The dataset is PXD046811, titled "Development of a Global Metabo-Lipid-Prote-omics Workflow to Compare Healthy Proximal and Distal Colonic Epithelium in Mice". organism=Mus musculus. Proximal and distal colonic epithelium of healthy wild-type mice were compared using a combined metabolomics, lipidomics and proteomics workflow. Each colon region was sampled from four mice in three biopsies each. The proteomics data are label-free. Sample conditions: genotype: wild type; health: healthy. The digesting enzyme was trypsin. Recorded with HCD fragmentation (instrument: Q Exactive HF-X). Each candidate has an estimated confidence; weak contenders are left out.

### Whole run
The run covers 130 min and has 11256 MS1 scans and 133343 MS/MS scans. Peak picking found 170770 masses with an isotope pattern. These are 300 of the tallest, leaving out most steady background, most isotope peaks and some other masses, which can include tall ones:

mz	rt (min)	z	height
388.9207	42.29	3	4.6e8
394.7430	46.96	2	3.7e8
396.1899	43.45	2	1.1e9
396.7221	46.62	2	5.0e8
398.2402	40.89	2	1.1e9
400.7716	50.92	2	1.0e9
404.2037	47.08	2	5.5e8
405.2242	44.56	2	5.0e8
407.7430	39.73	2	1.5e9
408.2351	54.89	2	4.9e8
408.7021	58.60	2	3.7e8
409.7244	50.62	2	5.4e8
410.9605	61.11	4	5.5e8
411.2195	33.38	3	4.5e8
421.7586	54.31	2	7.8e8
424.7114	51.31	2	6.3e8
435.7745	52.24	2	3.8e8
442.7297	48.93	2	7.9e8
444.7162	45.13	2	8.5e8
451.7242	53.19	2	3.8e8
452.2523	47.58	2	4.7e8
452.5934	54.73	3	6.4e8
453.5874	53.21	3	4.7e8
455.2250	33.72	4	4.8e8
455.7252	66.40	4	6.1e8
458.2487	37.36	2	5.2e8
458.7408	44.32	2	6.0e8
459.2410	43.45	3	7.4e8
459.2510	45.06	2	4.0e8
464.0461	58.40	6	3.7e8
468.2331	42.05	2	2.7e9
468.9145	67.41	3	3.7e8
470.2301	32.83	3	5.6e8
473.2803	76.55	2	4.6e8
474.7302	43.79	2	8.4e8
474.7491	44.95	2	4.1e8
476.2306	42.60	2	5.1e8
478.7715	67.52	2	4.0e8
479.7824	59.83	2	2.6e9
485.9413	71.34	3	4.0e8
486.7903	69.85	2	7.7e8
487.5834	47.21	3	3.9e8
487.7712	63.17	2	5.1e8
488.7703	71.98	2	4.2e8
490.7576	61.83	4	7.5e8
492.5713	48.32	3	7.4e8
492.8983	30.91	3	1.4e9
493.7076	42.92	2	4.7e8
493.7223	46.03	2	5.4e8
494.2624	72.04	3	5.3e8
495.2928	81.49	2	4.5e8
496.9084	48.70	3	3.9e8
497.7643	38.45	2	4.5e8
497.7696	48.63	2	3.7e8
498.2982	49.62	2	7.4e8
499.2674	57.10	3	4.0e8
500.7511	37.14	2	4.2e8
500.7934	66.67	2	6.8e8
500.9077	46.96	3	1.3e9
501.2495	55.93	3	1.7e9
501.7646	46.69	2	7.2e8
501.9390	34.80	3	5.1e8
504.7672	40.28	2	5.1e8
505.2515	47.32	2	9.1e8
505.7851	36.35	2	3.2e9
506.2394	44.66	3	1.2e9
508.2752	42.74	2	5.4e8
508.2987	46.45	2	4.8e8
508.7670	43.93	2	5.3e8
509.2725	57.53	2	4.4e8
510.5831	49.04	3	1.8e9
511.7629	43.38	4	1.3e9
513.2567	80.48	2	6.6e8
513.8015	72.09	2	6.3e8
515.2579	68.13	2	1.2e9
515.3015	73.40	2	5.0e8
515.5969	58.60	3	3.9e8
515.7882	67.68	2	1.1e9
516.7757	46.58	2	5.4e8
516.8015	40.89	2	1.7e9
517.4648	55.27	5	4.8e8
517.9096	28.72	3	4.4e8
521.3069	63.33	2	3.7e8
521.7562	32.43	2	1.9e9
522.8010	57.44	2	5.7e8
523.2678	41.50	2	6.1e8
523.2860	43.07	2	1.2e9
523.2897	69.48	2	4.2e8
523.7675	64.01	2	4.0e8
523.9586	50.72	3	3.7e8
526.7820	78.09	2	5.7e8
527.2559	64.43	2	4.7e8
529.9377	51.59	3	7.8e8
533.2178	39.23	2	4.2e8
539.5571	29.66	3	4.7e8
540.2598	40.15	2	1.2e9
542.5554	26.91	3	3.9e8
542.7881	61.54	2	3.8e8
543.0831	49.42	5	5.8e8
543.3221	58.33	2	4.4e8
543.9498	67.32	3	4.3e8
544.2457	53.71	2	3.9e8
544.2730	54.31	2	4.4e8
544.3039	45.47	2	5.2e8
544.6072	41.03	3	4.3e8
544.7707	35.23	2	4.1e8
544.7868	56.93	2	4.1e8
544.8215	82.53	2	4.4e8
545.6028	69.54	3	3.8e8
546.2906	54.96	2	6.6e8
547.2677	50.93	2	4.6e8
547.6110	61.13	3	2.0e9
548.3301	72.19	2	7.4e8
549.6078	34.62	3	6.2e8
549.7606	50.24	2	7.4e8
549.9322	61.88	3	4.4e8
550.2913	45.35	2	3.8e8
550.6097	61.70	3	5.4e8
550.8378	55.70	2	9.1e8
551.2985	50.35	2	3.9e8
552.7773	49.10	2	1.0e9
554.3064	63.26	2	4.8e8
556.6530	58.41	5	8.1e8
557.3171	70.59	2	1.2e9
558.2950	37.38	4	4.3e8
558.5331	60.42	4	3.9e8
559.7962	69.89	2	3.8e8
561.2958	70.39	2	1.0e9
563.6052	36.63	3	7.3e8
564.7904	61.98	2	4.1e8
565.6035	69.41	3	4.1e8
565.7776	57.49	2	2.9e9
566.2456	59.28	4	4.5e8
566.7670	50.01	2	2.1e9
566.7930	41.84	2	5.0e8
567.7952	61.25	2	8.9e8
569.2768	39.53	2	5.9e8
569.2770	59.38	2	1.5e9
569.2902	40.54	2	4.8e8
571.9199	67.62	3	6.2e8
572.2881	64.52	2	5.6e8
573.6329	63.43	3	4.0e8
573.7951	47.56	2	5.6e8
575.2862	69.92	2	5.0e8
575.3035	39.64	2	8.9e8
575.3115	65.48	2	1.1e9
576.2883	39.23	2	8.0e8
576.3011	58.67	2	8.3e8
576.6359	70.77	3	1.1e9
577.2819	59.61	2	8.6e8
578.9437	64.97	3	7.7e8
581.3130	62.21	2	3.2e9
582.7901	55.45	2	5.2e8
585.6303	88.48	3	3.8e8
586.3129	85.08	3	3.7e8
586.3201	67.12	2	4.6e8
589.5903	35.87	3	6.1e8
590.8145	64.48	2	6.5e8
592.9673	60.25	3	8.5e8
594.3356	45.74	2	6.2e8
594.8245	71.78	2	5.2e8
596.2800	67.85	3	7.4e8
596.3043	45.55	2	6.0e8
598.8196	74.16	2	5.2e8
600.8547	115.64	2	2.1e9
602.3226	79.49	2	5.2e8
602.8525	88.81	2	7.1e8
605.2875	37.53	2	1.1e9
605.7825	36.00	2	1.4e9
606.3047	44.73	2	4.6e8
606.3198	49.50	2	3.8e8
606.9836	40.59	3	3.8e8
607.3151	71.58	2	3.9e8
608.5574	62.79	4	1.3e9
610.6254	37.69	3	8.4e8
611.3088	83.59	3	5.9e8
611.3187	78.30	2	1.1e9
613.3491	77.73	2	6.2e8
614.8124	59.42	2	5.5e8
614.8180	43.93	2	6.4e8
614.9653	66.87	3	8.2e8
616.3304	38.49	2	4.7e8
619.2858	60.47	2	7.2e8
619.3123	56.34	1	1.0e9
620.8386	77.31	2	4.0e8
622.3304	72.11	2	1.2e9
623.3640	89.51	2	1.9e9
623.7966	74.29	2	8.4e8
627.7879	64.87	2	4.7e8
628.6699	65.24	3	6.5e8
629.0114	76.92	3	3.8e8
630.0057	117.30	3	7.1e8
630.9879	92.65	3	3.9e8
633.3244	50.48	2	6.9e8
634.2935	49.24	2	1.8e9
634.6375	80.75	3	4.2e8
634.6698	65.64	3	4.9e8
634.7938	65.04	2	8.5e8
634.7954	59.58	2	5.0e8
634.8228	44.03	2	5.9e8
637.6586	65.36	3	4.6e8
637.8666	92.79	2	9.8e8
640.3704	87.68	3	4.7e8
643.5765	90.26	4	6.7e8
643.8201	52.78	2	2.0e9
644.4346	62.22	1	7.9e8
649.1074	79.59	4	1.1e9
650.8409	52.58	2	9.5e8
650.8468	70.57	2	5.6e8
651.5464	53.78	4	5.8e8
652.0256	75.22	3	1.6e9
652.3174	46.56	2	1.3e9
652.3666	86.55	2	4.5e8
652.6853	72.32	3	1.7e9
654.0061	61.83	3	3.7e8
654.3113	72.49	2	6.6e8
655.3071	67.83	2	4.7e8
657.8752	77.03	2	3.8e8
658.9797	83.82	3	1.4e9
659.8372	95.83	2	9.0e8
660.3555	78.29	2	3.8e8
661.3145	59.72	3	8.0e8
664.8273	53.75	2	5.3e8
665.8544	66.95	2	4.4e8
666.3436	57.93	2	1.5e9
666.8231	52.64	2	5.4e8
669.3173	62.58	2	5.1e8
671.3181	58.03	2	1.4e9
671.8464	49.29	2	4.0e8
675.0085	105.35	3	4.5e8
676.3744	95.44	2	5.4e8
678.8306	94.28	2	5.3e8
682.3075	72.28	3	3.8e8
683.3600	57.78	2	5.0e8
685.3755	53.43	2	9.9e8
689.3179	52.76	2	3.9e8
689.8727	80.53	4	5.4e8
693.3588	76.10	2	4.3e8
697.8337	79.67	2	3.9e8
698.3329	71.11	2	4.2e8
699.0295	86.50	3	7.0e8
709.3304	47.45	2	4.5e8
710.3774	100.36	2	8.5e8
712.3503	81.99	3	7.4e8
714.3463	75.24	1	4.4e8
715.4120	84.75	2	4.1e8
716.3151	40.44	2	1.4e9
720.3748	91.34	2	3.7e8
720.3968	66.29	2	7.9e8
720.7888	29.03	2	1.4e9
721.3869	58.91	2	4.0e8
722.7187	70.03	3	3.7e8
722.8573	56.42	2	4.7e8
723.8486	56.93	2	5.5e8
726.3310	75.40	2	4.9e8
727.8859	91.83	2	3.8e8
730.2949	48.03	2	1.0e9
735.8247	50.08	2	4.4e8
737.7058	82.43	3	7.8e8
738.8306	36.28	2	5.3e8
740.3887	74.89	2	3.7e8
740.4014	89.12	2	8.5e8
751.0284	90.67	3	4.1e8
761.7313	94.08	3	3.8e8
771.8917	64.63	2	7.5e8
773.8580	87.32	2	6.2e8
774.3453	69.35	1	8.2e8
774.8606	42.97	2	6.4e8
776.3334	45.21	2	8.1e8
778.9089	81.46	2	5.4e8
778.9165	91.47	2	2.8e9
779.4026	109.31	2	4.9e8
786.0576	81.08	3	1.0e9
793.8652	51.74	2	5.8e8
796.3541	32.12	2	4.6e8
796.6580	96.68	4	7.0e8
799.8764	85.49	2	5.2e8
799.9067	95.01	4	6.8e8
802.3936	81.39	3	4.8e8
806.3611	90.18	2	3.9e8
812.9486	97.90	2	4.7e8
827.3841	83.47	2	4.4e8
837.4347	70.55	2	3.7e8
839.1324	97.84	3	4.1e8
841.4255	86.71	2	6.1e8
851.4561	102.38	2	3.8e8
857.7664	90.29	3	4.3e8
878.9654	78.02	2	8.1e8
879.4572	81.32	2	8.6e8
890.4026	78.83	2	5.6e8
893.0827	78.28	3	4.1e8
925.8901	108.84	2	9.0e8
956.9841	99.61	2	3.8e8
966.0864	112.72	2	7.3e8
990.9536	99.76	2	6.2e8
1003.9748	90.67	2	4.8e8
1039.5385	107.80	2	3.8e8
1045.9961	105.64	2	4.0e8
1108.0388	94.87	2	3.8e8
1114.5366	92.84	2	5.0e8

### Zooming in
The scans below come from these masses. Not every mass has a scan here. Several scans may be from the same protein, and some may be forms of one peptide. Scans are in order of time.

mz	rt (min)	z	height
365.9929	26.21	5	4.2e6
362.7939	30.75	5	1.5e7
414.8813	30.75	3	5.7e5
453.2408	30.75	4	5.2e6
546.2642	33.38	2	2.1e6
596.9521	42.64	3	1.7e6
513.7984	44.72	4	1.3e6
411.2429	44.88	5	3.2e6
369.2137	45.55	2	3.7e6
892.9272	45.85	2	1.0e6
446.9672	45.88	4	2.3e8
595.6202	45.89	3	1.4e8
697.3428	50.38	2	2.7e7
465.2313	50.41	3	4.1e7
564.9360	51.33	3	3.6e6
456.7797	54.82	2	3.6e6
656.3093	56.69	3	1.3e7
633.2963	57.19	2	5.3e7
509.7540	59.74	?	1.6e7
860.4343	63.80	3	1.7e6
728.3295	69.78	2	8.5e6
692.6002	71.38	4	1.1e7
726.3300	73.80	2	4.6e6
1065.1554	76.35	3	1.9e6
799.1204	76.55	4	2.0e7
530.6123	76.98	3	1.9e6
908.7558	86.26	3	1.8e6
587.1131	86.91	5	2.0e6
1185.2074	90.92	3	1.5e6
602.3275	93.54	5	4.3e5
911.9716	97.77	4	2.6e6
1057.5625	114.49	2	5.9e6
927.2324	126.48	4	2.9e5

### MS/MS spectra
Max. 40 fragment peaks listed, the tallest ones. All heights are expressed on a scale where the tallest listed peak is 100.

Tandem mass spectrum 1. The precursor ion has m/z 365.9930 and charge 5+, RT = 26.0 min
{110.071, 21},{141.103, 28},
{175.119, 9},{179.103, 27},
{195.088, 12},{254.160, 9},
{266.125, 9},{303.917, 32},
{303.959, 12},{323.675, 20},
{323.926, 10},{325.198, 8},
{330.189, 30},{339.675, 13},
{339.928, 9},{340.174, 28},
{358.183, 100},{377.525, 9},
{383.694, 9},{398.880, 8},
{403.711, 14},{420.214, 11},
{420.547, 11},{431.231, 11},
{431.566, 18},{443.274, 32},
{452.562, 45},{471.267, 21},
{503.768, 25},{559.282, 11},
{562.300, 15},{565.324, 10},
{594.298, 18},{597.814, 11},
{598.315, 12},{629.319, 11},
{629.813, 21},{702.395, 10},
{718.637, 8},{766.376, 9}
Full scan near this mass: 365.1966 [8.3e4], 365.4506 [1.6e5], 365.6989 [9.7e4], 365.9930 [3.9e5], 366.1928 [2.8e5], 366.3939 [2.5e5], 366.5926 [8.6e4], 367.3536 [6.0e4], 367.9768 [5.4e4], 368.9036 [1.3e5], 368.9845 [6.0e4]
Candidates:
- RGGSLPAGHQVHGHM(+15.99)LR (prob. 0.99)
Source protein: Basement membrane-specific heparan sulfate proteoglycan core protein (Hspg2, Q05793)
Fragment ions:
110.071 immonium H
175.119 y1
195.088 GH internal
266.125 HQ internal
330.189 a4
340.174 b4-H2O
358.183 b4
377.525 y9+++
383.694 y6++
420.214 y11+++
420.547 y11+++ 13C
443.274 a5
452.562 y12+++
471.267 b5
562.300 y10-CH4SO++
565.324 y5-CH4SO
594.298 y10++
597.814 y11-CH4SO++
598.315 y11-CH4SO++ 13C
629.319 y5
629.813 y11++
766.376 y6

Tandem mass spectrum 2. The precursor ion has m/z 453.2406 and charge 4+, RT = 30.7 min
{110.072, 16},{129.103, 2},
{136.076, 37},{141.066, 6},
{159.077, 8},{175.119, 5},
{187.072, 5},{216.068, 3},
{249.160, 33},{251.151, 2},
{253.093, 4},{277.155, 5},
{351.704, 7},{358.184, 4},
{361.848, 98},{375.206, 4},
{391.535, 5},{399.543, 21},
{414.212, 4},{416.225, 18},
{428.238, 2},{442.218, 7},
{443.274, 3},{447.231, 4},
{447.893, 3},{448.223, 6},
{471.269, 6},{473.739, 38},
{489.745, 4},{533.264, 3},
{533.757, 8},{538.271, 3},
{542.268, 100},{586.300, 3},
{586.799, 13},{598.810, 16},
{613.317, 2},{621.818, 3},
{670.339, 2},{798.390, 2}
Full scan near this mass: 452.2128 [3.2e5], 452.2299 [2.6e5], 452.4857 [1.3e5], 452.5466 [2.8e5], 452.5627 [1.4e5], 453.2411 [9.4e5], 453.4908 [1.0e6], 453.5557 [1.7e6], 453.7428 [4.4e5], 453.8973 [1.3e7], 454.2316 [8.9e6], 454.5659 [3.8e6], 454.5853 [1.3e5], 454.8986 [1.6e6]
Against scan 1, this peptide measures about 16.00 Da lighter. Recurring here: that scan's b4, b5 and y1. Shifted by that mass, divided by the ion's charge: that scan's y10++ to 586.300, y11++ to 621.818, y12+++ to 447.231.
Candidates:
- RGGSLPAGHQVHGHMLR (prob. 0.90)
Source protein: Basement membrane-specific heparan sulfate proteoglycan core protein (Hspg2, Q05793)
Fragment ions:
110.072 immonium H
175.119 y1
358.184 b4
414.212 y16++++
443.274 a5
447.231 y12+++
471.269 b5
586.300 y10++
621.818 y11++
670.339 y12++

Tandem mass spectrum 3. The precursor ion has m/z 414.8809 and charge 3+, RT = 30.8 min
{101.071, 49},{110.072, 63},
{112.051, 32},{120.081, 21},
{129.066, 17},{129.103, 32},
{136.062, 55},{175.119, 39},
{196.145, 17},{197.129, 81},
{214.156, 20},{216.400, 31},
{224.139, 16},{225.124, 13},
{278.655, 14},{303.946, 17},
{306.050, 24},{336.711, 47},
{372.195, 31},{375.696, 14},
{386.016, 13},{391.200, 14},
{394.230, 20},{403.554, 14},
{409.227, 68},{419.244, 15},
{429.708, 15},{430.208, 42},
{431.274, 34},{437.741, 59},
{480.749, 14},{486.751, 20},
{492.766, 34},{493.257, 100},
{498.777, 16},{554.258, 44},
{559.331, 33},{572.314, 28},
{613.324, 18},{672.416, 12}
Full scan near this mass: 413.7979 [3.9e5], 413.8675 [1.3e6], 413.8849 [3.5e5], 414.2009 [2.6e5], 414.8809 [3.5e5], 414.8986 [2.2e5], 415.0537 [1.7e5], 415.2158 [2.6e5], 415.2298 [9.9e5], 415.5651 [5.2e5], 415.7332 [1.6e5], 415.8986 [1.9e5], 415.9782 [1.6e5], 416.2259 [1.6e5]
Candidates:
- AGHQVHGHMLR (prob. 0.99)
Source protein: Basement membrane-specific heparan sulfate proteoglycan core protein (Hspg2, Q05793)
Fragment ions:
101.071 a2
110.072 immonium H
129.066 b2
175.119 y1
278.655 y4++
372.195 y9+++
375.696 y6++
391.200 y10+++
419.244 y3
480.749 y8-NH3++
493.257 b5
613.324 y5

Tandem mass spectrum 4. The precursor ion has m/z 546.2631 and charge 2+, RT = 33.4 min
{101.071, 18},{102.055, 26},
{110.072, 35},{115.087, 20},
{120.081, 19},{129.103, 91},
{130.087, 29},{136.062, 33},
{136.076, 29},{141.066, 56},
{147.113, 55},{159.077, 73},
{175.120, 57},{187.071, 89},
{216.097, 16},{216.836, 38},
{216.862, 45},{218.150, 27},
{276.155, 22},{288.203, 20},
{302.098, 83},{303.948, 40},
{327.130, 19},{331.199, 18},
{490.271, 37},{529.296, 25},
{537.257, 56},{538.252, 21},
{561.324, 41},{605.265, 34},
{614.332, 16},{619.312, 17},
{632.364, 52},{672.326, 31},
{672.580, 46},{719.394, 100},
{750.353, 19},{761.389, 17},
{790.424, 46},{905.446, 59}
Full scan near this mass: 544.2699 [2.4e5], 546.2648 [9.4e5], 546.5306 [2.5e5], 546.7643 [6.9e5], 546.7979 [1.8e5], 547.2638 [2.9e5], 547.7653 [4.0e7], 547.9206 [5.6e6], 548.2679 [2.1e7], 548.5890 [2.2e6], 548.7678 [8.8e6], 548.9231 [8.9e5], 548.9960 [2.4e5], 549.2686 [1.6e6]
Candidates:
- ADDASAATIEK (prob. 0.99)
Source protein: WW domain-binding protein 11 (Wbp11, Q923D5)
Fragment ions:
102.055 immonium E
129.103 y1-H2O
130.087 y1-NH3
147.113 y1
159.077 a2
187.071 b2
276.155 y2
302.098 b3
537.257 precursor-H2O++
561.324 y5
632.364 y6
719.394 y7
790.424 y8
905.446 y9

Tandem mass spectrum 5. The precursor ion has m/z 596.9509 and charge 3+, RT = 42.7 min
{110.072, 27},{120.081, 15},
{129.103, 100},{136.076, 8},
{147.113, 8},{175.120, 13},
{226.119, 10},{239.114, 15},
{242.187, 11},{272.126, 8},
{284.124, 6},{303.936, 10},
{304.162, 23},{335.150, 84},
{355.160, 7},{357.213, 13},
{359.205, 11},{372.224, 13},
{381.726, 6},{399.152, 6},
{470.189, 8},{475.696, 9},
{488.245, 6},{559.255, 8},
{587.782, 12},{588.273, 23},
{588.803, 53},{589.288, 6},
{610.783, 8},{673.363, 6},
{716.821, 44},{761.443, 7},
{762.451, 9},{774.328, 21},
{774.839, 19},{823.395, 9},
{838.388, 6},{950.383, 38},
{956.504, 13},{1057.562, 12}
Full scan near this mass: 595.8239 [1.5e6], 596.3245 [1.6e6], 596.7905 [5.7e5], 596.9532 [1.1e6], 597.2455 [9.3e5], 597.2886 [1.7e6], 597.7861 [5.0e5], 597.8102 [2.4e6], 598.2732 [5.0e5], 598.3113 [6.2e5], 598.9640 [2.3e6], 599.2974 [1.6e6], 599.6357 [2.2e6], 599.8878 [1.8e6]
Candidates:
- IKDPDAAKPEDW(+3.99)DER (prob. 0.85)
- none of these (prob. 0.15)
Source protein: Calreticulin (Calr, P14211)
Fragment ions:
175.120 y1
242.187 b2
284.124 PDA internal
304.162 y2
355.160 PDAA internal
357.213 b3
399.152 DPDA internal
475.696 y7++
559.255 y14+++
610.783 y10++
716.821 y12++
774.328 y13++
838.388 y14++
950.383 y7

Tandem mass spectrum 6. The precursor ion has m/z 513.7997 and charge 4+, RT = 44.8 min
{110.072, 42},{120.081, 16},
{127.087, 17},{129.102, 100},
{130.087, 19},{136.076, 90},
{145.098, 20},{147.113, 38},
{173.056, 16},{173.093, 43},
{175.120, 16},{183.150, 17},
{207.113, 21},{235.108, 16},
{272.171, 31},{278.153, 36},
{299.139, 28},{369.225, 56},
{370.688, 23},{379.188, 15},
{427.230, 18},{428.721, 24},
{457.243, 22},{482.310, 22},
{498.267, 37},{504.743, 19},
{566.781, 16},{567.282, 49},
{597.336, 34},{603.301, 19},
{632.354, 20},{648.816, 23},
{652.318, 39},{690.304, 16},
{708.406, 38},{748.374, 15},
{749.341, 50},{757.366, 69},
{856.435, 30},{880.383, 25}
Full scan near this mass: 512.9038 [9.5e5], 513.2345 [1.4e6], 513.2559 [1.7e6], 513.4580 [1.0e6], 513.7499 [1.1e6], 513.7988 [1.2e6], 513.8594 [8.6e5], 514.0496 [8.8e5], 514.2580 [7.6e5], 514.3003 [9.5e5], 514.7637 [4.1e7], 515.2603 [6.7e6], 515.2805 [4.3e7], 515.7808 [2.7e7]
Candidates:
- KVSHHSGVVALTKPIPEPR (prob. 0.90)
Source protein: Isoform C of Fibulin-1 (Fbln1, Q08879-2)
Fragment ions:
110.072 immonium H
175.120 y1
272.171 y2
278.153 b8+++
498.267 y4
708.406 y6
Likely interfering peptide: TAVC(+57.02)DIPPR [z=2] - b2 173.093, y3 369.225, y4 482.310, y5 597.336, y6 757.366, y7 856.435

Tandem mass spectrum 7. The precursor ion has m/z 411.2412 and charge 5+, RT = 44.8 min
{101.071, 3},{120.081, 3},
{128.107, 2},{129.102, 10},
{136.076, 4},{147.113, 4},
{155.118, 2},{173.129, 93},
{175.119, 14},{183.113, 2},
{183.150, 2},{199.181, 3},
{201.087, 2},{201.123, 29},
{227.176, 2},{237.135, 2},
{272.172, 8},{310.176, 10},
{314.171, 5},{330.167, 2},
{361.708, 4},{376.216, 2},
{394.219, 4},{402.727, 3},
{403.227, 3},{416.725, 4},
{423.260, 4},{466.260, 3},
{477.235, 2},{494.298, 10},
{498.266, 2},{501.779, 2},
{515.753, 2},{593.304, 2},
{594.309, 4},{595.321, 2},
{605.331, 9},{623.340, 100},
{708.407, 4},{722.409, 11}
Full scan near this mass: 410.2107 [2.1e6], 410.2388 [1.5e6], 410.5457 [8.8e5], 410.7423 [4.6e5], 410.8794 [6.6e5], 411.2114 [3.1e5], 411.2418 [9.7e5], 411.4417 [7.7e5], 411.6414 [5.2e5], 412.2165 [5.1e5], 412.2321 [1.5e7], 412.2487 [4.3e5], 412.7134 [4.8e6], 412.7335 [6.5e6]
Same neutral mass as scan 6, in a different charge state and at about the same time. Shared peaks include scan 6's y1, y2, y4 and y6.
Candidates:
- KVSHHSGVVALTKPIPEPR (prob. 0.90)
Source protein: Isoform C of Fibulin-1 (Fbln1, Q08879-2)
Fragment ions:
175.119 y1
272.172 y2
330.167 b6-NH3++
416.725 b8++
466.260 b9++
498.266 y4
501.779 b10++
708.407 y6
Likely interfering peptide: TVEALYK [z=2] - y1 147.113, b2 201.123, y2 310.176, y3 423.260, y4 494.298, y5 623.340, y6 722.409

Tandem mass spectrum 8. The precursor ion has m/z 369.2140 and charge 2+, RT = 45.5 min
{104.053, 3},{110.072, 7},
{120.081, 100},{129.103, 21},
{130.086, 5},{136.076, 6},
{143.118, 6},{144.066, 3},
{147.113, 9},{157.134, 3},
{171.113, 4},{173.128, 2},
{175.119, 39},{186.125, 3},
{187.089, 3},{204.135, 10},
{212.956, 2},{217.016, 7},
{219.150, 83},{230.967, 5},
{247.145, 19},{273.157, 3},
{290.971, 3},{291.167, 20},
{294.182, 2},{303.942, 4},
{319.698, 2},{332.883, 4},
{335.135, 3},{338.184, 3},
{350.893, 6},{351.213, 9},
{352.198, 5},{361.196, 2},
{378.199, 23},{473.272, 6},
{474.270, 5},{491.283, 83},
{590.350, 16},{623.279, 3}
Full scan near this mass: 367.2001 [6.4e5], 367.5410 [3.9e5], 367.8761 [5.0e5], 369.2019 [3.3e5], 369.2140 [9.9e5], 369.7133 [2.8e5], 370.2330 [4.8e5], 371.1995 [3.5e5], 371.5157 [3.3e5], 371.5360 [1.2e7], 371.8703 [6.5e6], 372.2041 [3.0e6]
Candidates:
- FVLSSGK (prob. 0.99)
Source protein: Calreticulin (Calr, P14211)
Fragment ions:
120.081 immonium F
129.103 y1-H2O
130.086 y1-NH3
147.113 y1
186.125 y2-H2O
204.135 y2
219.150 a2
247.145 b2
273.157 y3-H2O
291.167 y3
378.199 y4
473.272 y5-H2O
491.283 y5
590.350 y6

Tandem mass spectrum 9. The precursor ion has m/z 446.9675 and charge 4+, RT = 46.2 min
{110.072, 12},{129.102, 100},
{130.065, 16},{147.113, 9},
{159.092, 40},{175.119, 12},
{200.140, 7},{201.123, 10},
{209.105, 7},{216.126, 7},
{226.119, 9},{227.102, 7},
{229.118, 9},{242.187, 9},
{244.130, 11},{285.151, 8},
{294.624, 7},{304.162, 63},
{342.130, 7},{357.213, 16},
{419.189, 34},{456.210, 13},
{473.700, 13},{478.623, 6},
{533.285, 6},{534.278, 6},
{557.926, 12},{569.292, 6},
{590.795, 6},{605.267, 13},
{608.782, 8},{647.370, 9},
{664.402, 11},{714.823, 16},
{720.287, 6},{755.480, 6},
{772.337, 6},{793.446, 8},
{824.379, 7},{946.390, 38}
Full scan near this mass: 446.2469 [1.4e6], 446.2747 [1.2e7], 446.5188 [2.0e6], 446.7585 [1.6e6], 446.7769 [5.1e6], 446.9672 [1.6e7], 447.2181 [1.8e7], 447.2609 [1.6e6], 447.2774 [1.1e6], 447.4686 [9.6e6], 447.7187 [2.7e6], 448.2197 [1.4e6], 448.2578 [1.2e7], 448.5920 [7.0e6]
Compared with scan 5, this peptide measures about 3.99 Da lighter. Recurring here: that scan's b2, b3, y1 and y2. Shifted by that mass, divided by the ion's charge: scan 5's y7 to 946.390, y7++ to 473.700, y10++ to 608.782, y12++ to 714.823, y13++ to 772.337.
Candidates:
- IKDPDAAKPEDWDER (prob. 0.99)
Source protein: Calreticulin (Calr, P14211)
Fragment ions:
159.092 immonium W
175.119 y1
200.140 AK internal
227.102 PE internal
242.187 b2
244.130 KD internal
285.151 b5++
294.624 y4-NH3++
304.162 y2
342.130 PED internal
357.213 b3
419.189 y3
456.210 KDPD internal
473.700 y7++
533.285 b10++
557.926 y14+++
569.292 b5
590.795 b11++
605.267 y4
608.782 y10++
714.823 y12++
772.337 y13++
946.390 y7

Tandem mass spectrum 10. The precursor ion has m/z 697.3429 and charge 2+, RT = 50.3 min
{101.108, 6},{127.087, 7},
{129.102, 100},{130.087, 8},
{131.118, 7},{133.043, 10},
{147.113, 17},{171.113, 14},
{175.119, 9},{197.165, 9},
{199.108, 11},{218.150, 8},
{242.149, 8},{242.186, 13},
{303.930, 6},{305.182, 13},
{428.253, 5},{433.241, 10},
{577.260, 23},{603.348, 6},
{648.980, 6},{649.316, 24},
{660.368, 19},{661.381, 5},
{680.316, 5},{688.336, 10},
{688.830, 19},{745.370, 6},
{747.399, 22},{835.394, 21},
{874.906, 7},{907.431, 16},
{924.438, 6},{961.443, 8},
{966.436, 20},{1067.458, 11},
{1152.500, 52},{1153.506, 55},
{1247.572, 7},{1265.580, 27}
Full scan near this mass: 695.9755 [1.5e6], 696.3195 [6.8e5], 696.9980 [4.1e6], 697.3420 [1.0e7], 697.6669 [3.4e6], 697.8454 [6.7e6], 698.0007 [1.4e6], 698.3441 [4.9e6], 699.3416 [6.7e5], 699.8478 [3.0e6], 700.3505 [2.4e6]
Candidates:
- KLGEMWSEQSAK (prob. 0.99)
Source protein: High mobility group protein B2 (Hmgb2, P30681)
Fragment ions:
101.108 a1
129.102 y1-H2O
130.087 y1-NH3
147.113 y1
171.113 LG internal
218.150 y2
242.186 b2
305.182 y3
428.253 b4
433.241 y4
649.316 y6
688.336 precursor-H2O++
688.830 precursor-NH3++
745.370 b6
835.394 y7
961.443 b8
966.436 y8
1152.500 y10
1153.506 y10 13C
1247.572 b11
1265.580 y11

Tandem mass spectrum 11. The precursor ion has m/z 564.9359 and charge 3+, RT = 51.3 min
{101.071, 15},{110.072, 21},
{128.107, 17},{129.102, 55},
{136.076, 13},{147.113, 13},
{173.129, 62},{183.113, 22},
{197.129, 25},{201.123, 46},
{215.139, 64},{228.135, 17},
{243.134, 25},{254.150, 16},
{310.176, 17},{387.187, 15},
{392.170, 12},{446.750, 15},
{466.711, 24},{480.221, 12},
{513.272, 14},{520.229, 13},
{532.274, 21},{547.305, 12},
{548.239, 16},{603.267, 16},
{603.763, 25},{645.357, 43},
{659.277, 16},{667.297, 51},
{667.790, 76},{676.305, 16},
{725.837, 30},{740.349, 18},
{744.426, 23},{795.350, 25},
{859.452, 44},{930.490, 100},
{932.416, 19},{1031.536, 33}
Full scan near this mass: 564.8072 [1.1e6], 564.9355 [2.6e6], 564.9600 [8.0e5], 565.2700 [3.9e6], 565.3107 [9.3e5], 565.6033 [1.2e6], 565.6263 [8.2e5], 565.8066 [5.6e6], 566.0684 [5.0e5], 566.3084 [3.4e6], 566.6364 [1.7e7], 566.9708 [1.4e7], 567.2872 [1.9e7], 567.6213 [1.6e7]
Candidates:
- ELVQQYHQFQC(+57.02)GR (prob. 0.99)
Source protein: BRISC and BRCA1-A complex member 2 (Babam2, Q8K3W0)
Fragment ions:
101.071 immonium Q
110.072 immonium H
136.076 immonium Y
215.139 a2
243.134 b2
392.170 y3
466.711 y7++
520.229 y4
548.239 y8++
603.763 y9-NH3++
667.297 y5
667.790 y10-NH3++
676.305 y10++
725.837 y11++
795.350 y6
932.416 y7

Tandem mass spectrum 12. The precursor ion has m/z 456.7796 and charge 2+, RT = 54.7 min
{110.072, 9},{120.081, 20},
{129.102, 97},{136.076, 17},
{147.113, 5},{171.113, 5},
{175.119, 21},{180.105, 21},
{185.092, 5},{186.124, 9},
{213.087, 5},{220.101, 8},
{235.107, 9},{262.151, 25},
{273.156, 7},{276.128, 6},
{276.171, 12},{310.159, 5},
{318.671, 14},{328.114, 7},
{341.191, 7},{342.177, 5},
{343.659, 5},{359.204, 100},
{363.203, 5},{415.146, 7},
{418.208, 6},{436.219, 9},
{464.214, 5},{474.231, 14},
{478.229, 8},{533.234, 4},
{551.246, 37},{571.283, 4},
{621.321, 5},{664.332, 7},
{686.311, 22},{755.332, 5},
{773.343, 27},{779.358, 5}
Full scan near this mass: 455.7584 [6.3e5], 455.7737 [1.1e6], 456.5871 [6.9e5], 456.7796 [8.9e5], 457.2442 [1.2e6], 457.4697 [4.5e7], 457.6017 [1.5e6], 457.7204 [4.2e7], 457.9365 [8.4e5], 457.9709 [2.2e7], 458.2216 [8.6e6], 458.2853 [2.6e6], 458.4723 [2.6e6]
Candidates: none found
Some peaks fit a peptide that may have been co-isolated: SGKYDLDFKSPDDPSR [z=4] - y1 175.119, y2 262.151, b3 273.156, y3 359.204, b4 436.219, y4 474.231, b5 551.246, b6 664.332, y6 686.311, y7 773.343, b7 779.358

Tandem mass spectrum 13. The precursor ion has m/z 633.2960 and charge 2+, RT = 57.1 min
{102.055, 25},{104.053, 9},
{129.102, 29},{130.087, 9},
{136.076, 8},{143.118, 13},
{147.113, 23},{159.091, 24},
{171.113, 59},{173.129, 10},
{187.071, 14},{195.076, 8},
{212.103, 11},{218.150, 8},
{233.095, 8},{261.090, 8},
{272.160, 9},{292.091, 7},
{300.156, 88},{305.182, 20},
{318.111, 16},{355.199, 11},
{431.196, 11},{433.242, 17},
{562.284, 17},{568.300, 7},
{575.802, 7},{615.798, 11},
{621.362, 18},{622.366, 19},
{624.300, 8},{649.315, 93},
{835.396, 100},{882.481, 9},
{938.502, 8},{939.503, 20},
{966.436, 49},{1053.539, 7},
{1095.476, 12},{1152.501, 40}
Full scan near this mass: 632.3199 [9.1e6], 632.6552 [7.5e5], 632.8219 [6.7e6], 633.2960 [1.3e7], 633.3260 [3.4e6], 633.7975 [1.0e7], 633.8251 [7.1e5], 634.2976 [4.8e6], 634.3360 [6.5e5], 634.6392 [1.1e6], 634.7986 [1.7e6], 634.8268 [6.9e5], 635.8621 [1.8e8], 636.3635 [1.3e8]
Compared with scan 10, the neutral mass is about 128.09 Da lighter. The peaks in common include scan 10's y1, y2, y3, y4, y6, y7, y8 and y10. Moved by the same mass: scan 10's b4 to 300.156 (b3 here).
Candidates:
- LGEMWSEQSAK (prob. 0.99)
Source protein: High mobility group protein B2 (Hmgb2, P30681)
Fragment ions:
102.055 immonium E
104.053 immonium M
129.102 y1-H2O
130.087 y1-NH3
143.118 a2
147.113 y1
159.091 immonium W
171.113 b2
187.071 GE internal
218.150 y2
233.095 EM-CO internal
261.090 EM internal
272.160 a3
300.156 b3
305.182 y3
318.111 GEM internal
431.196 b4
433.242 y4
562.284 y5
649.315 y6
835.396 y7
966.436 y8
1095.476 y9
1152.501 y10

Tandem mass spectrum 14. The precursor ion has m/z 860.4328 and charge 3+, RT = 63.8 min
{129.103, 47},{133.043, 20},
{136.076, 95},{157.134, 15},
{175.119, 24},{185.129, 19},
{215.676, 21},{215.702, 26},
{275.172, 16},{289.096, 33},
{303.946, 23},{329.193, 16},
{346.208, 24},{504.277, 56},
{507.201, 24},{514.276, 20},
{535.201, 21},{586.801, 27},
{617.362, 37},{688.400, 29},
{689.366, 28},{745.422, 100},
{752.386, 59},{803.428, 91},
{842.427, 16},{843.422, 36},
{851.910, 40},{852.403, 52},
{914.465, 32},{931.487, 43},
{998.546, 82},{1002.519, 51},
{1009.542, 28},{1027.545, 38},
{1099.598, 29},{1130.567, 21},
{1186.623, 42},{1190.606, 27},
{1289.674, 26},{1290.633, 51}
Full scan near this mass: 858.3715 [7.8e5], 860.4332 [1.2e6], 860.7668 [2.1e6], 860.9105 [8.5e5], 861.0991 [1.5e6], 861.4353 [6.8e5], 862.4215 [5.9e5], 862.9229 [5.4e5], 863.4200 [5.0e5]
Candidates:
- IASVKPSDAGTYVC(+57.02)QAQN(+0.98)ALGTAQK (prob. 0.99)
Source protein: Basement membrane-specific heparan sulfate proteoglycan core protein (Hspg2, Q05793)
Fragment ions:
129.103 y1-H2O
133.043 immonium C(cam)
136.076 immonium Y
157.134 a2
185.129 b2
275.172 y2
289.096 C(+57.02)Q internal
346.208 y3
504.277 y5
514.276 b11++
586.801 b12-H2O++
617.362 y6
688.400 y7
803.428 y8
914.465 y9-NH3
931.487 y9
1002.519 y10
1009.542 b11-H2O
1027.545 b11
1190.606 b12
1289.674 b13

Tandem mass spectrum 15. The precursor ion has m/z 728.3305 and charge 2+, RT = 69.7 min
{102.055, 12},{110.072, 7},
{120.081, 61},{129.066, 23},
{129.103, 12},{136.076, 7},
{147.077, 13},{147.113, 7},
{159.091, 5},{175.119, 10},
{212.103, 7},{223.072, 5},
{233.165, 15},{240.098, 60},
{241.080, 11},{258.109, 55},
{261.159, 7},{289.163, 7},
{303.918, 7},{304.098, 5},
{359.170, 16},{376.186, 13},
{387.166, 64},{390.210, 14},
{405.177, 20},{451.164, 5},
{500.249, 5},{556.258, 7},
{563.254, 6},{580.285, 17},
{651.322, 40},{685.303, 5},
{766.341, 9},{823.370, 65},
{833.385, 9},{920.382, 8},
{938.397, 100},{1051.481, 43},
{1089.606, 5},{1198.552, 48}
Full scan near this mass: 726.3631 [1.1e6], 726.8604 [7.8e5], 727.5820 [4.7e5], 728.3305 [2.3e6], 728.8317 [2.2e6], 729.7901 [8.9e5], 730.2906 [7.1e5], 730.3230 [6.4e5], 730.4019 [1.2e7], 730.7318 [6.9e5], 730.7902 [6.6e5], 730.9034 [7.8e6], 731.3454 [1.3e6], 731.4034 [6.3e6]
Candidates:
- EQFLDGDAW(+3.99)TNR (prob. 0.90)
Source protein: Calreticulin (Calr, P14211)
Fragment ions:
102.055 a1
120.081 immonium F
159.091 immonium W
175.119 y1
233.165 FL-CO internal
240.098 b2-H2O
241.080 b2-NH3
258.109 b2
261.159 FL internal
289.163 y2
376.186 FLD internal
387.166 b3-H2O
390.210 y3
405.177 b3
500.249 b4-H2O
563.254 y4-NH3
580.285 y4
651.322 y5
823.370 y7
920.382 y8-H2O
938.397 y8
1051.481 y9
1198.552 y10

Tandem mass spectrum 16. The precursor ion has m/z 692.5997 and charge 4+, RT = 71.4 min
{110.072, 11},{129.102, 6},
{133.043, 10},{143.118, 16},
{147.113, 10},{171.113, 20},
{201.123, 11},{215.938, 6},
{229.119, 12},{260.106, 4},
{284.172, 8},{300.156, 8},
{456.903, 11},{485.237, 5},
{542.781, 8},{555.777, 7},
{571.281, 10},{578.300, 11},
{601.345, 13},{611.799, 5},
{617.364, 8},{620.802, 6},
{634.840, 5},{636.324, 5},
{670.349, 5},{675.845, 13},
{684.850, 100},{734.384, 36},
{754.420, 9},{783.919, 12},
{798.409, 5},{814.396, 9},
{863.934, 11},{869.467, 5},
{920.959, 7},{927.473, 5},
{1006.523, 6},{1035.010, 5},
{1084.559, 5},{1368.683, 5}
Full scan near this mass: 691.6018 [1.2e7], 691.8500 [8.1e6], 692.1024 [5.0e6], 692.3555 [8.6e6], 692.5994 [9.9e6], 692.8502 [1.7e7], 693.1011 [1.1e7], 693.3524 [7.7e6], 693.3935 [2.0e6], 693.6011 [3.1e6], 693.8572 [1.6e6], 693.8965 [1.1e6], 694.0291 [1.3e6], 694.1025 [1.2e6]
Candidates:
- VAEGQTLDLNC(+57.02)VVPGHAHAQVTWHK (prob. 0.99)
Source protein: Basement membrane-specific heparan sulfate proteoglycan core protein (Hspg2, Q05793)
Fragment ions:
110.072 immonium H
129.102 y1-H2O
133.043 immonium C(cam)
143.118 a2
147.113 y1
171.113 b2
201.123 VT internal
229.119 LD internal
260.106 C(+57.02)V internal
284.172 y2
300.156 b3
456.903 y12+++
485.237 b5
636.324 y11++
675.845 y12-H2O++
684.850 y12++
734.384 y13++
783.919 y14++
814.396 b8
863.934 y15++
869.467 y7
920.959 y16++
927.473 b9
1006.523 y8
1035.010 y18++
1368.683 y12

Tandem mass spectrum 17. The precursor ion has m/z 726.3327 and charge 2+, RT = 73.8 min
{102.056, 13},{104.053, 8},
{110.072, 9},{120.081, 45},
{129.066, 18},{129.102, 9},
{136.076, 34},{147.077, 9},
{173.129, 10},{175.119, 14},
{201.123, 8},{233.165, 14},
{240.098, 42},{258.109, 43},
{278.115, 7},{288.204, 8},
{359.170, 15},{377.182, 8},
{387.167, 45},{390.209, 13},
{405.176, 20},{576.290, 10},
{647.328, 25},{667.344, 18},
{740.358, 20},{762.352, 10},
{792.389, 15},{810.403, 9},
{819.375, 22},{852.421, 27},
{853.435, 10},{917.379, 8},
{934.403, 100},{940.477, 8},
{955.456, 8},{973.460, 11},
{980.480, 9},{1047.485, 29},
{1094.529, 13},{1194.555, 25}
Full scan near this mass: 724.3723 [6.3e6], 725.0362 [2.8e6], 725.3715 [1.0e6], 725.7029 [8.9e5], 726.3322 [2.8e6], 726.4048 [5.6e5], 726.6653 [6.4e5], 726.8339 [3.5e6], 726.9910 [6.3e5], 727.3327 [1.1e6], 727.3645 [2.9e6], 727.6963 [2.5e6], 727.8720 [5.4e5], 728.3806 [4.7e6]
Relative to scan 15, the neutral mass is about 4.00 Da lighter. Recurring here: scan 15's b2, b3, y1 and y3. Moved by the same mass: scan 15's y4 to 576.290, y5 to 647.328, y7 to 819.375, y8 to 934.403, y9 to 1047.485.
Candidates:
- EQFLDGDAWTNR (prob. 0.99)
Source protein: Calreticulin (Calr, P14211)
Fragment ions:
102.056 a1
120.081 immonium F
175.119 y1
240.098 b2-H2O
258.109 b2
359.170 AWT internal
377.182 a3
387.167 b3-H2O
390.209 y3
405.176 b3
576.290 y4
647.328 y5
762.352 y6
819.375 y7
917.379 y8-NH3
934.403 y8
1047.485 y9
1194.555 y10

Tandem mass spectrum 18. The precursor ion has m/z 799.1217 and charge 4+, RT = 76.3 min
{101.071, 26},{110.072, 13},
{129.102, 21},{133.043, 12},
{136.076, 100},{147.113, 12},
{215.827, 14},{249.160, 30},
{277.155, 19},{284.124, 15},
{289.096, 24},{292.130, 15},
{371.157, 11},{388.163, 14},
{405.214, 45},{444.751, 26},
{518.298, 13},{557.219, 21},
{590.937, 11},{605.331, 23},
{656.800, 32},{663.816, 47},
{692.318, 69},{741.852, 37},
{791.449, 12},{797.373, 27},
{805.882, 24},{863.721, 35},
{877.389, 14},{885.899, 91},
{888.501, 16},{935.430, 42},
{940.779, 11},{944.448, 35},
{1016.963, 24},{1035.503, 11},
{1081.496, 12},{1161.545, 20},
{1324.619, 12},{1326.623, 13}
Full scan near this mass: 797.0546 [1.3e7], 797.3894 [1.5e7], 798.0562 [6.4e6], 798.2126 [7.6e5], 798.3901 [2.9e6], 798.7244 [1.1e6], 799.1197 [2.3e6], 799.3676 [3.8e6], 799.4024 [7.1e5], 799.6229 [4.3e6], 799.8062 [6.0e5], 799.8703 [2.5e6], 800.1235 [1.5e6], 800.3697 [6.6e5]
Candidates:
- LYQLSPADSGEYVC(+57.02)QVAGSSHPEHEASFK (prob. 0.99)
Source protein: Basement membrane-specific heparan sulfate proteoglycan core protein (Hspg2, Q05793)
Fragment ions:
101.071 immonium Q
110.072 immonium H
129.102 y1-H2O
133.043 immonium C(cam)
136.076 immonium Y
147.113 y1
249.160 a2
277.155 b2
284.124 PAD internal
289.096 C(+57.02)Q internal
292.130 YQ internal
371.157 SPAD internal
388.163 VC(+57.02)Q internal
405.214 b3
518.298 b4
557.219 PADSGE internal
590.937 y16+++
605.331 b5
656.800 y12++
692.318 y13++
741.852 y14++
797.373 y15-NH3++
805.882 y15++
863.721 y24+++
877.389 y16-NH3++
885.899 y16++
935.430 y17++
944.448 y8
1016.963 y18++
1161.545 b11

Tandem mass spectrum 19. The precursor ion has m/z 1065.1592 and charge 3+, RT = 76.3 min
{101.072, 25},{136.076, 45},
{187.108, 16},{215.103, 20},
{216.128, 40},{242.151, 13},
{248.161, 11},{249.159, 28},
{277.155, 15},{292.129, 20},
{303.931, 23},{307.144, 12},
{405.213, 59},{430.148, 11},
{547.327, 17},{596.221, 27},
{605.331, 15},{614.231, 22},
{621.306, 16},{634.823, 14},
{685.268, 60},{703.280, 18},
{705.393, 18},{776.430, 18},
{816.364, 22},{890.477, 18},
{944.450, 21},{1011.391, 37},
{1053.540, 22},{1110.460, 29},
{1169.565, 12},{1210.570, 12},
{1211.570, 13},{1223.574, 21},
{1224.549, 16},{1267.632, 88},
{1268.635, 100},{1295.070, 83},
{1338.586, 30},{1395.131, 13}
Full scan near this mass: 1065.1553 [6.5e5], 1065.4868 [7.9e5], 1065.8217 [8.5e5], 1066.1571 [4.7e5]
The same neutral mass as scan 18, at another charge and at about the same time. The peaks in common include scan 18's b2, b3, b5 and y8.
Candidates:
- LYQLSPADSGEYVC(+57.02)QVAGSSHPEHEASFK (prob. 0.60)
- none of these (prob. 0.40)
Source protein: Basement membrane-specific heparan sulfate proteoglycan core protein (Hspg2, Q05793), if the peptide is right
Fragment ions:
101.072 immonium Q
136.076 immonium Y
249.159 a2
277.155 b2
405.213 b3
605.331 b5
944.450 y8
1295.070 y24++
1338.586 y25++
1395.131 y26++

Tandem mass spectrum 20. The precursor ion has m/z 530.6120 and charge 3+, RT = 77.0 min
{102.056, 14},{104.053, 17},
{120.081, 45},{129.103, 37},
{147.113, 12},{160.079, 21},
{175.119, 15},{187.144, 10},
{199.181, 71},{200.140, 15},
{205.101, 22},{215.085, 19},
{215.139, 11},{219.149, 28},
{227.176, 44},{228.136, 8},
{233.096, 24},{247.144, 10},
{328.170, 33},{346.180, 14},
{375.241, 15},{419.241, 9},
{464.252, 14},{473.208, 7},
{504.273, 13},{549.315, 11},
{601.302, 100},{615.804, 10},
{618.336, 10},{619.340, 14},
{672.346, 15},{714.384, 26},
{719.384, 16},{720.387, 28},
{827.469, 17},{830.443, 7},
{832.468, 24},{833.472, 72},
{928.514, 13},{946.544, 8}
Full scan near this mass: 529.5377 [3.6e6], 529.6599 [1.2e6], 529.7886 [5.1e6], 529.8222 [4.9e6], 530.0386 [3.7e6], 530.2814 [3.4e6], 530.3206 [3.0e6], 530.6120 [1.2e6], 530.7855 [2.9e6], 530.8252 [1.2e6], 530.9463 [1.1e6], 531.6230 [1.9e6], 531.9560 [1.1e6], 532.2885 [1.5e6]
Candidates:
- FVLSSGKFYGDLEK (prob. 0.90)
Source protein: Calreticulin (Calr, P14211)
Fragment ions:
102.056 immonium E
120.081 immonium F
129.103 y1-H2O
147.113 y1
219.149 a2
247.144 b2
601.302 b11++
615.804 y11++
672.346 y12++
Likely interfering peptide: MTILPPMEK [z=2] - b2 233.096, b3 346.180, y6 714.384, y7 827.469, y8 928.514

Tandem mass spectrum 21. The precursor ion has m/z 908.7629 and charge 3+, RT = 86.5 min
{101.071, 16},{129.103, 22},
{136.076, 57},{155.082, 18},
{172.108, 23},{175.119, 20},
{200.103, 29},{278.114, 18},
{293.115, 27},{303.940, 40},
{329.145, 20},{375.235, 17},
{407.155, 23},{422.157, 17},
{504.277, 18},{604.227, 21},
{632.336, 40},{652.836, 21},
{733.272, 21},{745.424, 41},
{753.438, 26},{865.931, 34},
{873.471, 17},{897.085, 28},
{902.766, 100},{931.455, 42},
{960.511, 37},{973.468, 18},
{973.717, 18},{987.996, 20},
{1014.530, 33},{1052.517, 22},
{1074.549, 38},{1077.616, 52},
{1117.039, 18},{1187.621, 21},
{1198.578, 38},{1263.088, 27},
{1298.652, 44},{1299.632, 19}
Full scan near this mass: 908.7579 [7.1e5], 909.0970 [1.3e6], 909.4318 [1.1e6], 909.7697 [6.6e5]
Candidates:
- QAEYEELMGQKDDLNSQLQESLR (prob. 0.99)
Source protein: GRIP1-associated protein 1 (Gripap1, Q8VD04)
Fragment ions:
101.071 a1
136.076 immonium Y
172.108 a2
175.119 y1
200.103 b2
293.115 EY internal
329.145 b3
375.235 y3
422.157 EYE internal
504.277 y4
604.227 b5-NH3
632.336 y5
733.272 b6-NH3
745.424 y6
865.931 y15++
873.471 y7
902.766 precursor-H2O+++
931.455 y16++
960.511 y8
987.996 y17++
1052.517 y18++
1074.549 y9
1117.039 y19++
1187.621 y10
1198.578 y20++
1263.088 y21++

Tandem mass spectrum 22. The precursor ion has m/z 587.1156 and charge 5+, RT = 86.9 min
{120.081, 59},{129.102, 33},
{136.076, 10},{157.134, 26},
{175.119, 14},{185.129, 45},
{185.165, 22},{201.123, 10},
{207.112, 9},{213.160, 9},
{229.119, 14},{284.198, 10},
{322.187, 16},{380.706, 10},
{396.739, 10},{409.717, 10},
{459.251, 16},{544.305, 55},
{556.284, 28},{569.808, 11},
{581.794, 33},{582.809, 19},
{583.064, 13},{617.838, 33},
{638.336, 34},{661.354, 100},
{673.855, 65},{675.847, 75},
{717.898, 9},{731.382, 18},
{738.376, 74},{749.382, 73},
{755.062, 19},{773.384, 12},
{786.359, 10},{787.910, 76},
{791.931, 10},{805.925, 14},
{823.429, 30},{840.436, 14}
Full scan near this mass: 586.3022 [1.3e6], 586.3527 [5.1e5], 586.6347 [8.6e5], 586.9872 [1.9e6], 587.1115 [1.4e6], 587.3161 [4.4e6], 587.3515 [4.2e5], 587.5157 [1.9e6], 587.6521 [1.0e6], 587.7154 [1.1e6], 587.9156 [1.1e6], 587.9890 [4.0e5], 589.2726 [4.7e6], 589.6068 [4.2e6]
Candidates:
- RSPTNLANRQPDFISFGLVGGRPEFR (prob. 0.99)
Source protein: Basement membrane-specific heparan sulfate proteoglycan core protein (Hspg2, Q05793)
Fragment ions:
120.081 immonium F
157.134 LA-CO internal
175.119 y1
185.129 LA internal
185.165 LV-CO internal
201.123 IS internal
213.160 LV internal
322.187 y2
409.717 y7++
459.251 y8++
544.305 y10++
556.284 b5
569.808 b10++
617.838 y11++
661.354 y12++
675.847 b12++
717.898 y13++
731.382 y19+++
749.382 b13++
755.062 y20+++
805.925 b14++
840.436 b15-H2O++

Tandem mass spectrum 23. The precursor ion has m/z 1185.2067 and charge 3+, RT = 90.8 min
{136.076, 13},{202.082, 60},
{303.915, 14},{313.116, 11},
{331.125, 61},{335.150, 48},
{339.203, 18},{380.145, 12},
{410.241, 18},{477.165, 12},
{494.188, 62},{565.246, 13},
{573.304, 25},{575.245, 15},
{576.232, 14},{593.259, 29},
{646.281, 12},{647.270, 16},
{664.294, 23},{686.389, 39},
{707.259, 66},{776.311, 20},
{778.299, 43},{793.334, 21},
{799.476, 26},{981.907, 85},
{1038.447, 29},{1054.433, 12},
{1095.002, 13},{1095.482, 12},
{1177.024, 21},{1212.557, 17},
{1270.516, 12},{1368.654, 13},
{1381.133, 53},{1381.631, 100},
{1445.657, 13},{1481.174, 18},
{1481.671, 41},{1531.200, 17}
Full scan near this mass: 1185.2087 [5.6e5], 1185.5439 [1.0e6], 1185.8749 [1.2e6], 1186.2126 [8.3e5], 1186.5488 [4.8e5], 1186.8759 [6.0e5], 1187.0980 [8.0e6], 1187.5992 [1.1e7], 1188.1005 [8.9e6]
Candidates:
- NSEYVAEPIQAYIIPSGDAHQSEYIAPC(+57.02)DC(+57.02)R (prob. 0.90)
Source protein: Xaa-Pro aminopeptidase 1 (Xpnpep1, Q6P1B1)
Fragment ions:
136.076 immonium Y
202.082 b2
313.116 b3-H2O
331.125 b3
335.150 y2
339.203 PIQ internal
380.145 SEY internal
410.241 PIQA internal
477.165 b4-NH3
494.188 b4
573.304 PIQAY internal
575.245 b5-H2O
576.232 b5-NH3
593.259 b5
646.281 b6-H2O
647.270 b6-NH3
664.294 b6
686.389 PIQAYI internal
707.259 y5
776.311 b7-NH3
778.299 y6
793.334 b7
981.907 y17++
1038.447 y18++
1054.433 y8
1095.002 y19++
1270.516 y10
1381.133 y24++
1381.631 y24++ 13C
1445.657 y25++
1481.174 y26++
1481.671 y26++ 13C

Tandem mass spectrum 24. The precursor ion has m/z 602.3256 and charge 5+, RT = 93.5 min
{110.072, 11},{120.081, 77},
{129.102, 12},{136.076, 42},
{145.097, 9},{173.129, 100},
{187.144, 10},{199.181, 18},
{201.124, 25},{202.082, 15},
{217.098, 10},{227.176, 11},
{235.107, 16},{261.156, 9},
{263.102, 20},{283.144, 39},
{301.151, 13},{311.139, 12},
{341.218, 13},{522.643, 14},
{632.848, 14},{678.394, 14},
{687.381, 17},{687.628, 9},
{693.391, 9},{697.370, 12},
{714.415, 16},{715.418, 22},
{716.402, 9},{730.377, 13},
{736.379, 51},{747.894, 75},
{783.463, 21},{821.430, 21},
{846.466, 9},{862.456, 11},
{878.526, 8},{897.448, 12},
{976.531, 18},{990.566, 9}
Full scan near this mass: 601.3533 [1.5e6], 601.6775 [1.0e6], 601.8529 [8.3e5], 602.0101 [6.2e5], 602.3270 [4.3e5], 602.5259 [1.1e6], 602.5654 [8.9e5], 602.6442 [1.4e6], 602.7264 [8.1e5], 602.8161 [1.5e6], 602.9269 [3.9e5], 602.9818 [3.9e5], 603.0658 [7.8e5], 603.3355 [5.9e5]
Candidates:
- FDAGSGMATIRHPTPLALGQFHTVTLLR (prob. 0.60)
- none of these (prob. 0.40)
Source protein: Basement membrane-specific heparan sulfate proteoglycan core protein (Hspg2, Q05793), if the peptide is right
Fragment ions:
110.072 immonium H
120.081 immonium F
202.082 GSG internal
235.107 a2
263.102 b2
522.643 y14+++
678.394 y12++
783.463 y14++

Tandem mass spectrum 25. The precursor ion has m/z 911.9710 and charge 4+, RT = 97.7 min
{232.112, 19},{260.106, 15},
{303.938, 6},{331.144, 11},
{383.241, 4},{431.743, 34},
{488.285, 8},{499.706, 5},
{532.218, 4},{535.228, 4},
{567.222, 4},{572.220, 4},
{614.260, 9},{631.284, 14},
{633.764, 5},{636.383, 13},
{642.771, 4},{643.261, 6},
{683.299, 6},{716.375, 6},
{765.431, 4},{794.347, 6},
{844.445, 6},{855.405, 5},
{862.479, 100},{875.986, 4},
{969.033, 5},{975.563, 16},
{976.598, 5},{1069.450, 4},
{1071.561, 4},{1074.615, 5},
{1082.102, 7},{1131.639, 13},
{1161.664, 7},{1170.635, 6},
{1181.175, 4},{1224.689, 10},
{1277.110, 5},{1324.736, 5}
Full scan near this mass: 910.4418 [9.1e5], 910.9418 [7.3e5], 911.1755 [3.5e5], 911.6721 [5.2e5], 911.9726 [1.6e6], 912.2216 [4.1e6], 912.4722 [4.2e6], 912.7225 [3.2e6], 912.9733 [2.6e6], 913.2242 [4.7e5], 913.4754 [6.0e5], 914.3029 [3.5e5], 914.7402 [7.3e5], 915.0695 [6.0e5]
Candidates:
- C(+57.02)VASNVYGM(+15.99)AQSVVNLSVHGPPTVSVLPEGPVHVK (prob. 0.99)
Source protein: Basement membrane-specific heparan sulfate proteoglycan core protein (Hspg2, Q05793)
Fragment ions:
232.112 a2
260.106 b2
331.144 b3
383.241 y3
431.743 y8++
488.285 y9++
532.218 b5
614.260 b6-NH3
631.284 b6
636.383 y6
765.431 y7
794.347 b7
862.479 y8
975.563 y9
1069.450 b10
1082.102 y21++
1131.639 y22++
1161.664 y11
1181.175 y23++
1224.689 y24++
1277.110 b25-H2O++

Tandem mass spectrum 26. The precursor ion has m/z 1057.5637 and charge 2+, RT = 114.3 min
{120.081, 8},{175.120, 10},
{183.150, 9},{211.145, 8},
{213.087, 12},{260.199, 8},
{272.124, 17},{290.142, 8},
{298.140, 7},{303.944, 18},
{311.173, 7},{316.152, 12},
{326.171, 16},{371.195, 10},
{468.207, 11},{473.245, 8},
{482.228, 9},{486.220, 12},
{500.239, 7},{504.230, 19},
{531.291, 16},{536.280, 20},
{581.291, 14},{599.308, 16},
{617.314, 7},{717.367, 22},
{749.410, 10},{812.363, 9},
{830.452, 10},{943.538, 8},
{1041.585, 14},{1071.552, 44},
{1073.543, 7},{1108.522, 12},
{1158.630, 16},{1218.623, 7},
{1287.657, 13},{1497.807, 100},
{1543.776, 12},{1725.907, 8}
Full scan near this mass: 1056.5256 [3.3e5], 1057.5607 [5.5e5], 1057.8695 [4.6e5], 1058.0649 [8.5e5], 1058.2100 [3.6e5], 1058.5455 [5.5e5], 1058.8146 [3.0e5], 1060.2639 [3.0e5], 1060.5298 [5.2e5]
Candidates:
- TSTVDLPIESQLLWQLDR (prob. 0.99)
Source protein: Heat shock 70 kDa protein 4 (Hspa4, Q571M2)
Fragment ions:
175.120 y1
183.150 LP-CO internal
211.145 LP internal
272.124 b3-H2O
290.142 y2
298.140 TVD-H2O internal
316.152 TVD internal
326.171 DLP internal
371.195 b4-H2O
486.220 b5-H2O
504.230 b5
531.291 y4
599.308 b6-H2O
617.314 b6
717.367 y5
749.410 y12++
830.452 y6
943.538 y7
1158.630 y9
1287.657 y10
1497.807 y12
1725.907 y14
Likely interfering peptide: TSSGGSFVATNVPAAAPIPDLFPPC(+57.02)QITDLK [z=3] - y2 260.199, y9 1071.552, b12 1108.522, y10 1218.623, y13 1543.776

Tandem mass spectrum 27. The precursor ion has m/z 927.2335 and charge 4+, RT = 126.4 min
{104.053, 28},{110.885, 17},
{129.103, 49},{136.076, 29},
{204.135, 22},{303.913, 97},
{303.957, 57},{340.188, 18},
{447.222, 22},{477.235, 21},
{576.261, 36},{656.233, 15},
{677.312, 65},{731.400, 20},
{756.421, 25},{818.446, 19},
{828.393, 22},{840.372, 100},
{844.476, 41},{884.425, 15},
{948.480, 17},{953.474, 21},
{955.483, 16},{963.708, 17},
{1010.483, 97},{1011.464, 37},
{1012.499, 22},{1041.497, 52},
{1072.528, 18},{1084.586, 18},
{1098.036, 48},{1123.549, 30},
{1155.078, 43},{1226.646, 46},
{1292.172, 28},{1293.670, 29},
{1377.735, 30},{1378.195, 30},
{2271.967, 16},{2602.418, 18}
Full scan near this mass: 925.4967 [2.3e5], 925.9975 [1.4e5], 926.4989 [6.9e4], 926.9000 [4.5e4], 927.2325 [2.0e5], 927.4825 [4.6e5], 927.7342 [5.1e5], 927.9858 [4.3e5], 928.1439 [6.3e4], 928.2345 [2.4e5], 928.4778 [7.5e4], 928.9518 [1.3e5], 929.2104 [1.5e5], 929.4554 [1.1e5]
Candidates:
- VKTSTVDLPIESQLLWQLDREMLGLYTENEGK (prob. 0.90)
Source protein: Heat shock 70 kDa protein 4 (Hspa4, Q571M2)
Fragment ions:
104.053 immonium M
129.103 y1-H2O
136.076 immonium Y
204.135 y2
340.188 PIE internal
447.222 y4
477.235 y8++
576.261 y5
677.312 y6
731.400 b7
756.421 b14++
840.372 y7
844.476 b8
884.425 y15++
948.480 y16++
953.474 y8
1010.483 y9
1041.497 y17++
1098.036 y18++
1123.549 y10
1226.646 b21++
1292.172 b22++

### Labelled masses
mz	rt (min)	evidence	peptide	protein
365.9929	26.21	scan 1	RGGSLPAGHQVHGHM(+15.99)LR	Hspg2
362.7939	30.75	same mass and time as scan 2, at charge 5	RGGSLPAGHQVHGHMLR	Hspg2
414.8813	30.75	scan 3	AGHQVHGHMLR	Hspg2
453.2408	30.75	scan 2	RGGSLPAGHQVHGHMLR	Hspg2
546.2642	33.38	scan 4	ADDASAATIEK	Wbp11
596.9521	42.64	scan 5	IKDPDAAKPEDW(+3.99)DER	Calr
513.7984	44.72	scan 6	KVSHHSGVVALTKPIPEPR	Fbln1
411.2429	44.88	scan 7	KVSHHSGVVALTKPIPEPR	Fbln1
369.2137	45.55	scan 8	FVLSSGK	Calr
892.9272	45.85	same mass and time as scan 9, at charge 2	IKDPDAAKPEDWDER	Calr
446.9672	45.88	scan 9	IKDPDAAKPEDWDER	Calr
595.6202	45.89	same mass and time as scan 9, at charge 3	IKDPDAAKPEDWDER	Calr
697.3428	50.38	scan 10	KLGEMWSEQSAK	Hmgb2
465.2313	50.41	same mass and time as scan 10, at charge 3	KLGEMWSEQSAK	Hmgb2
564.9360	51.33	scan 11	ELVQQYHQFQC(+57.02)GR	Babam2
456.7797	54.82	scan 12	no label	-
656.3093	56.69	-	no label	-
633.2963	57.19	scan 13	LGEMWSEQSAK	Hmgb2
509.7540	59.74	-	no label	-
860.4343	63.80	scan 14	IASVKPSDAGTYVC(+57.02)QAQN(+0.98)ALGTAQK	Hspg2
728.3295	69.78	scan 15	EQFLDGDAW(+3.99)TNR	Calr
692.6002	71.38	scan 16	VAEGQTLDLNC(+57.02)VVPGHAHAQVTWHK	Hspg2
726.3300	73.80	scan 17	EQFLDGDAWTNR	Calr
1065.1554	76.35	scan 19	LYQLSPADSGEYVC(+57.02)QVAGSSHPEHEASFK (uncertain)	Hspg2, if the peptide is right
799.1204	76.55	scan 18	LYQLSPADSGEYVC(+57.02)QVAGSSHPEHEASFK	Hspg2
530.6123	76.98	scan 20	FVLSSGKFYGDLEK	Calr
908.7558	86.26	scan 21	QAEYEELMGQKDDLNSQLQESLR	Gripap1
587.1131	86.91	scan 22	RSPTNLANRQPDFISFGLVGGRPEFR	Hspg2
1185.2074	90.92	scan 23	NSEYVAEPIQAYIIPSGDAHQSEYIAPC(+57.02)DC(+57.02)R	Xpnpep1
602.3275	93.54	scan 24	FDAGSGMATIRHPTPLALGQFHTVTLLR (uncertain)	Hspg2, if the peptide is right
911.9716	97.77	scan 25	C(+57.02)VASNVYGM(+15.99)AQSVVNLSVHGPPTVSVLPEGPVHVK	Hspg2
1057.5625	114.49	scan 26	TSTVDLPIESQLLWQLDR	Hspa4
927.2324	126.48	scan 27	VKTSTVDLPIESQLLWQLDREMLGLYTENEGK	Hspa4

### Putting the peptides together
- Scans 1, 2, 3, 14, 16, 18, 22 and 25: 7 peptides of Basement membrane-specific heparan sulfate proteoglycan core protein (Hspg2, Q05793). These scans cover residues 2063-2087, 2185-2201, 2300-2328, 2413-2447, 2493-2517 and 3029-3054 of its 3707 residues. Scans 19 and 24 may belong here too.
- Scans 5, 8, 9, 15, 17 and 20: 4 peptides of Calreticulin (Calr, P14211). These scans cover residues 25-36, 49-62 and 208-222 of its 416 residues.
- Scans 10 and 13: 2 peptides of High mobility group protein B2 (Hmgb2, P30681). These scans cover residues 128-139 of its 210 residues.
- Scans 26 and 27: 2 peptides of Heat shock 70 kDa protein 4 (Hspa4, Q571M2). These scans cover residues 662-693 of its 930 residues.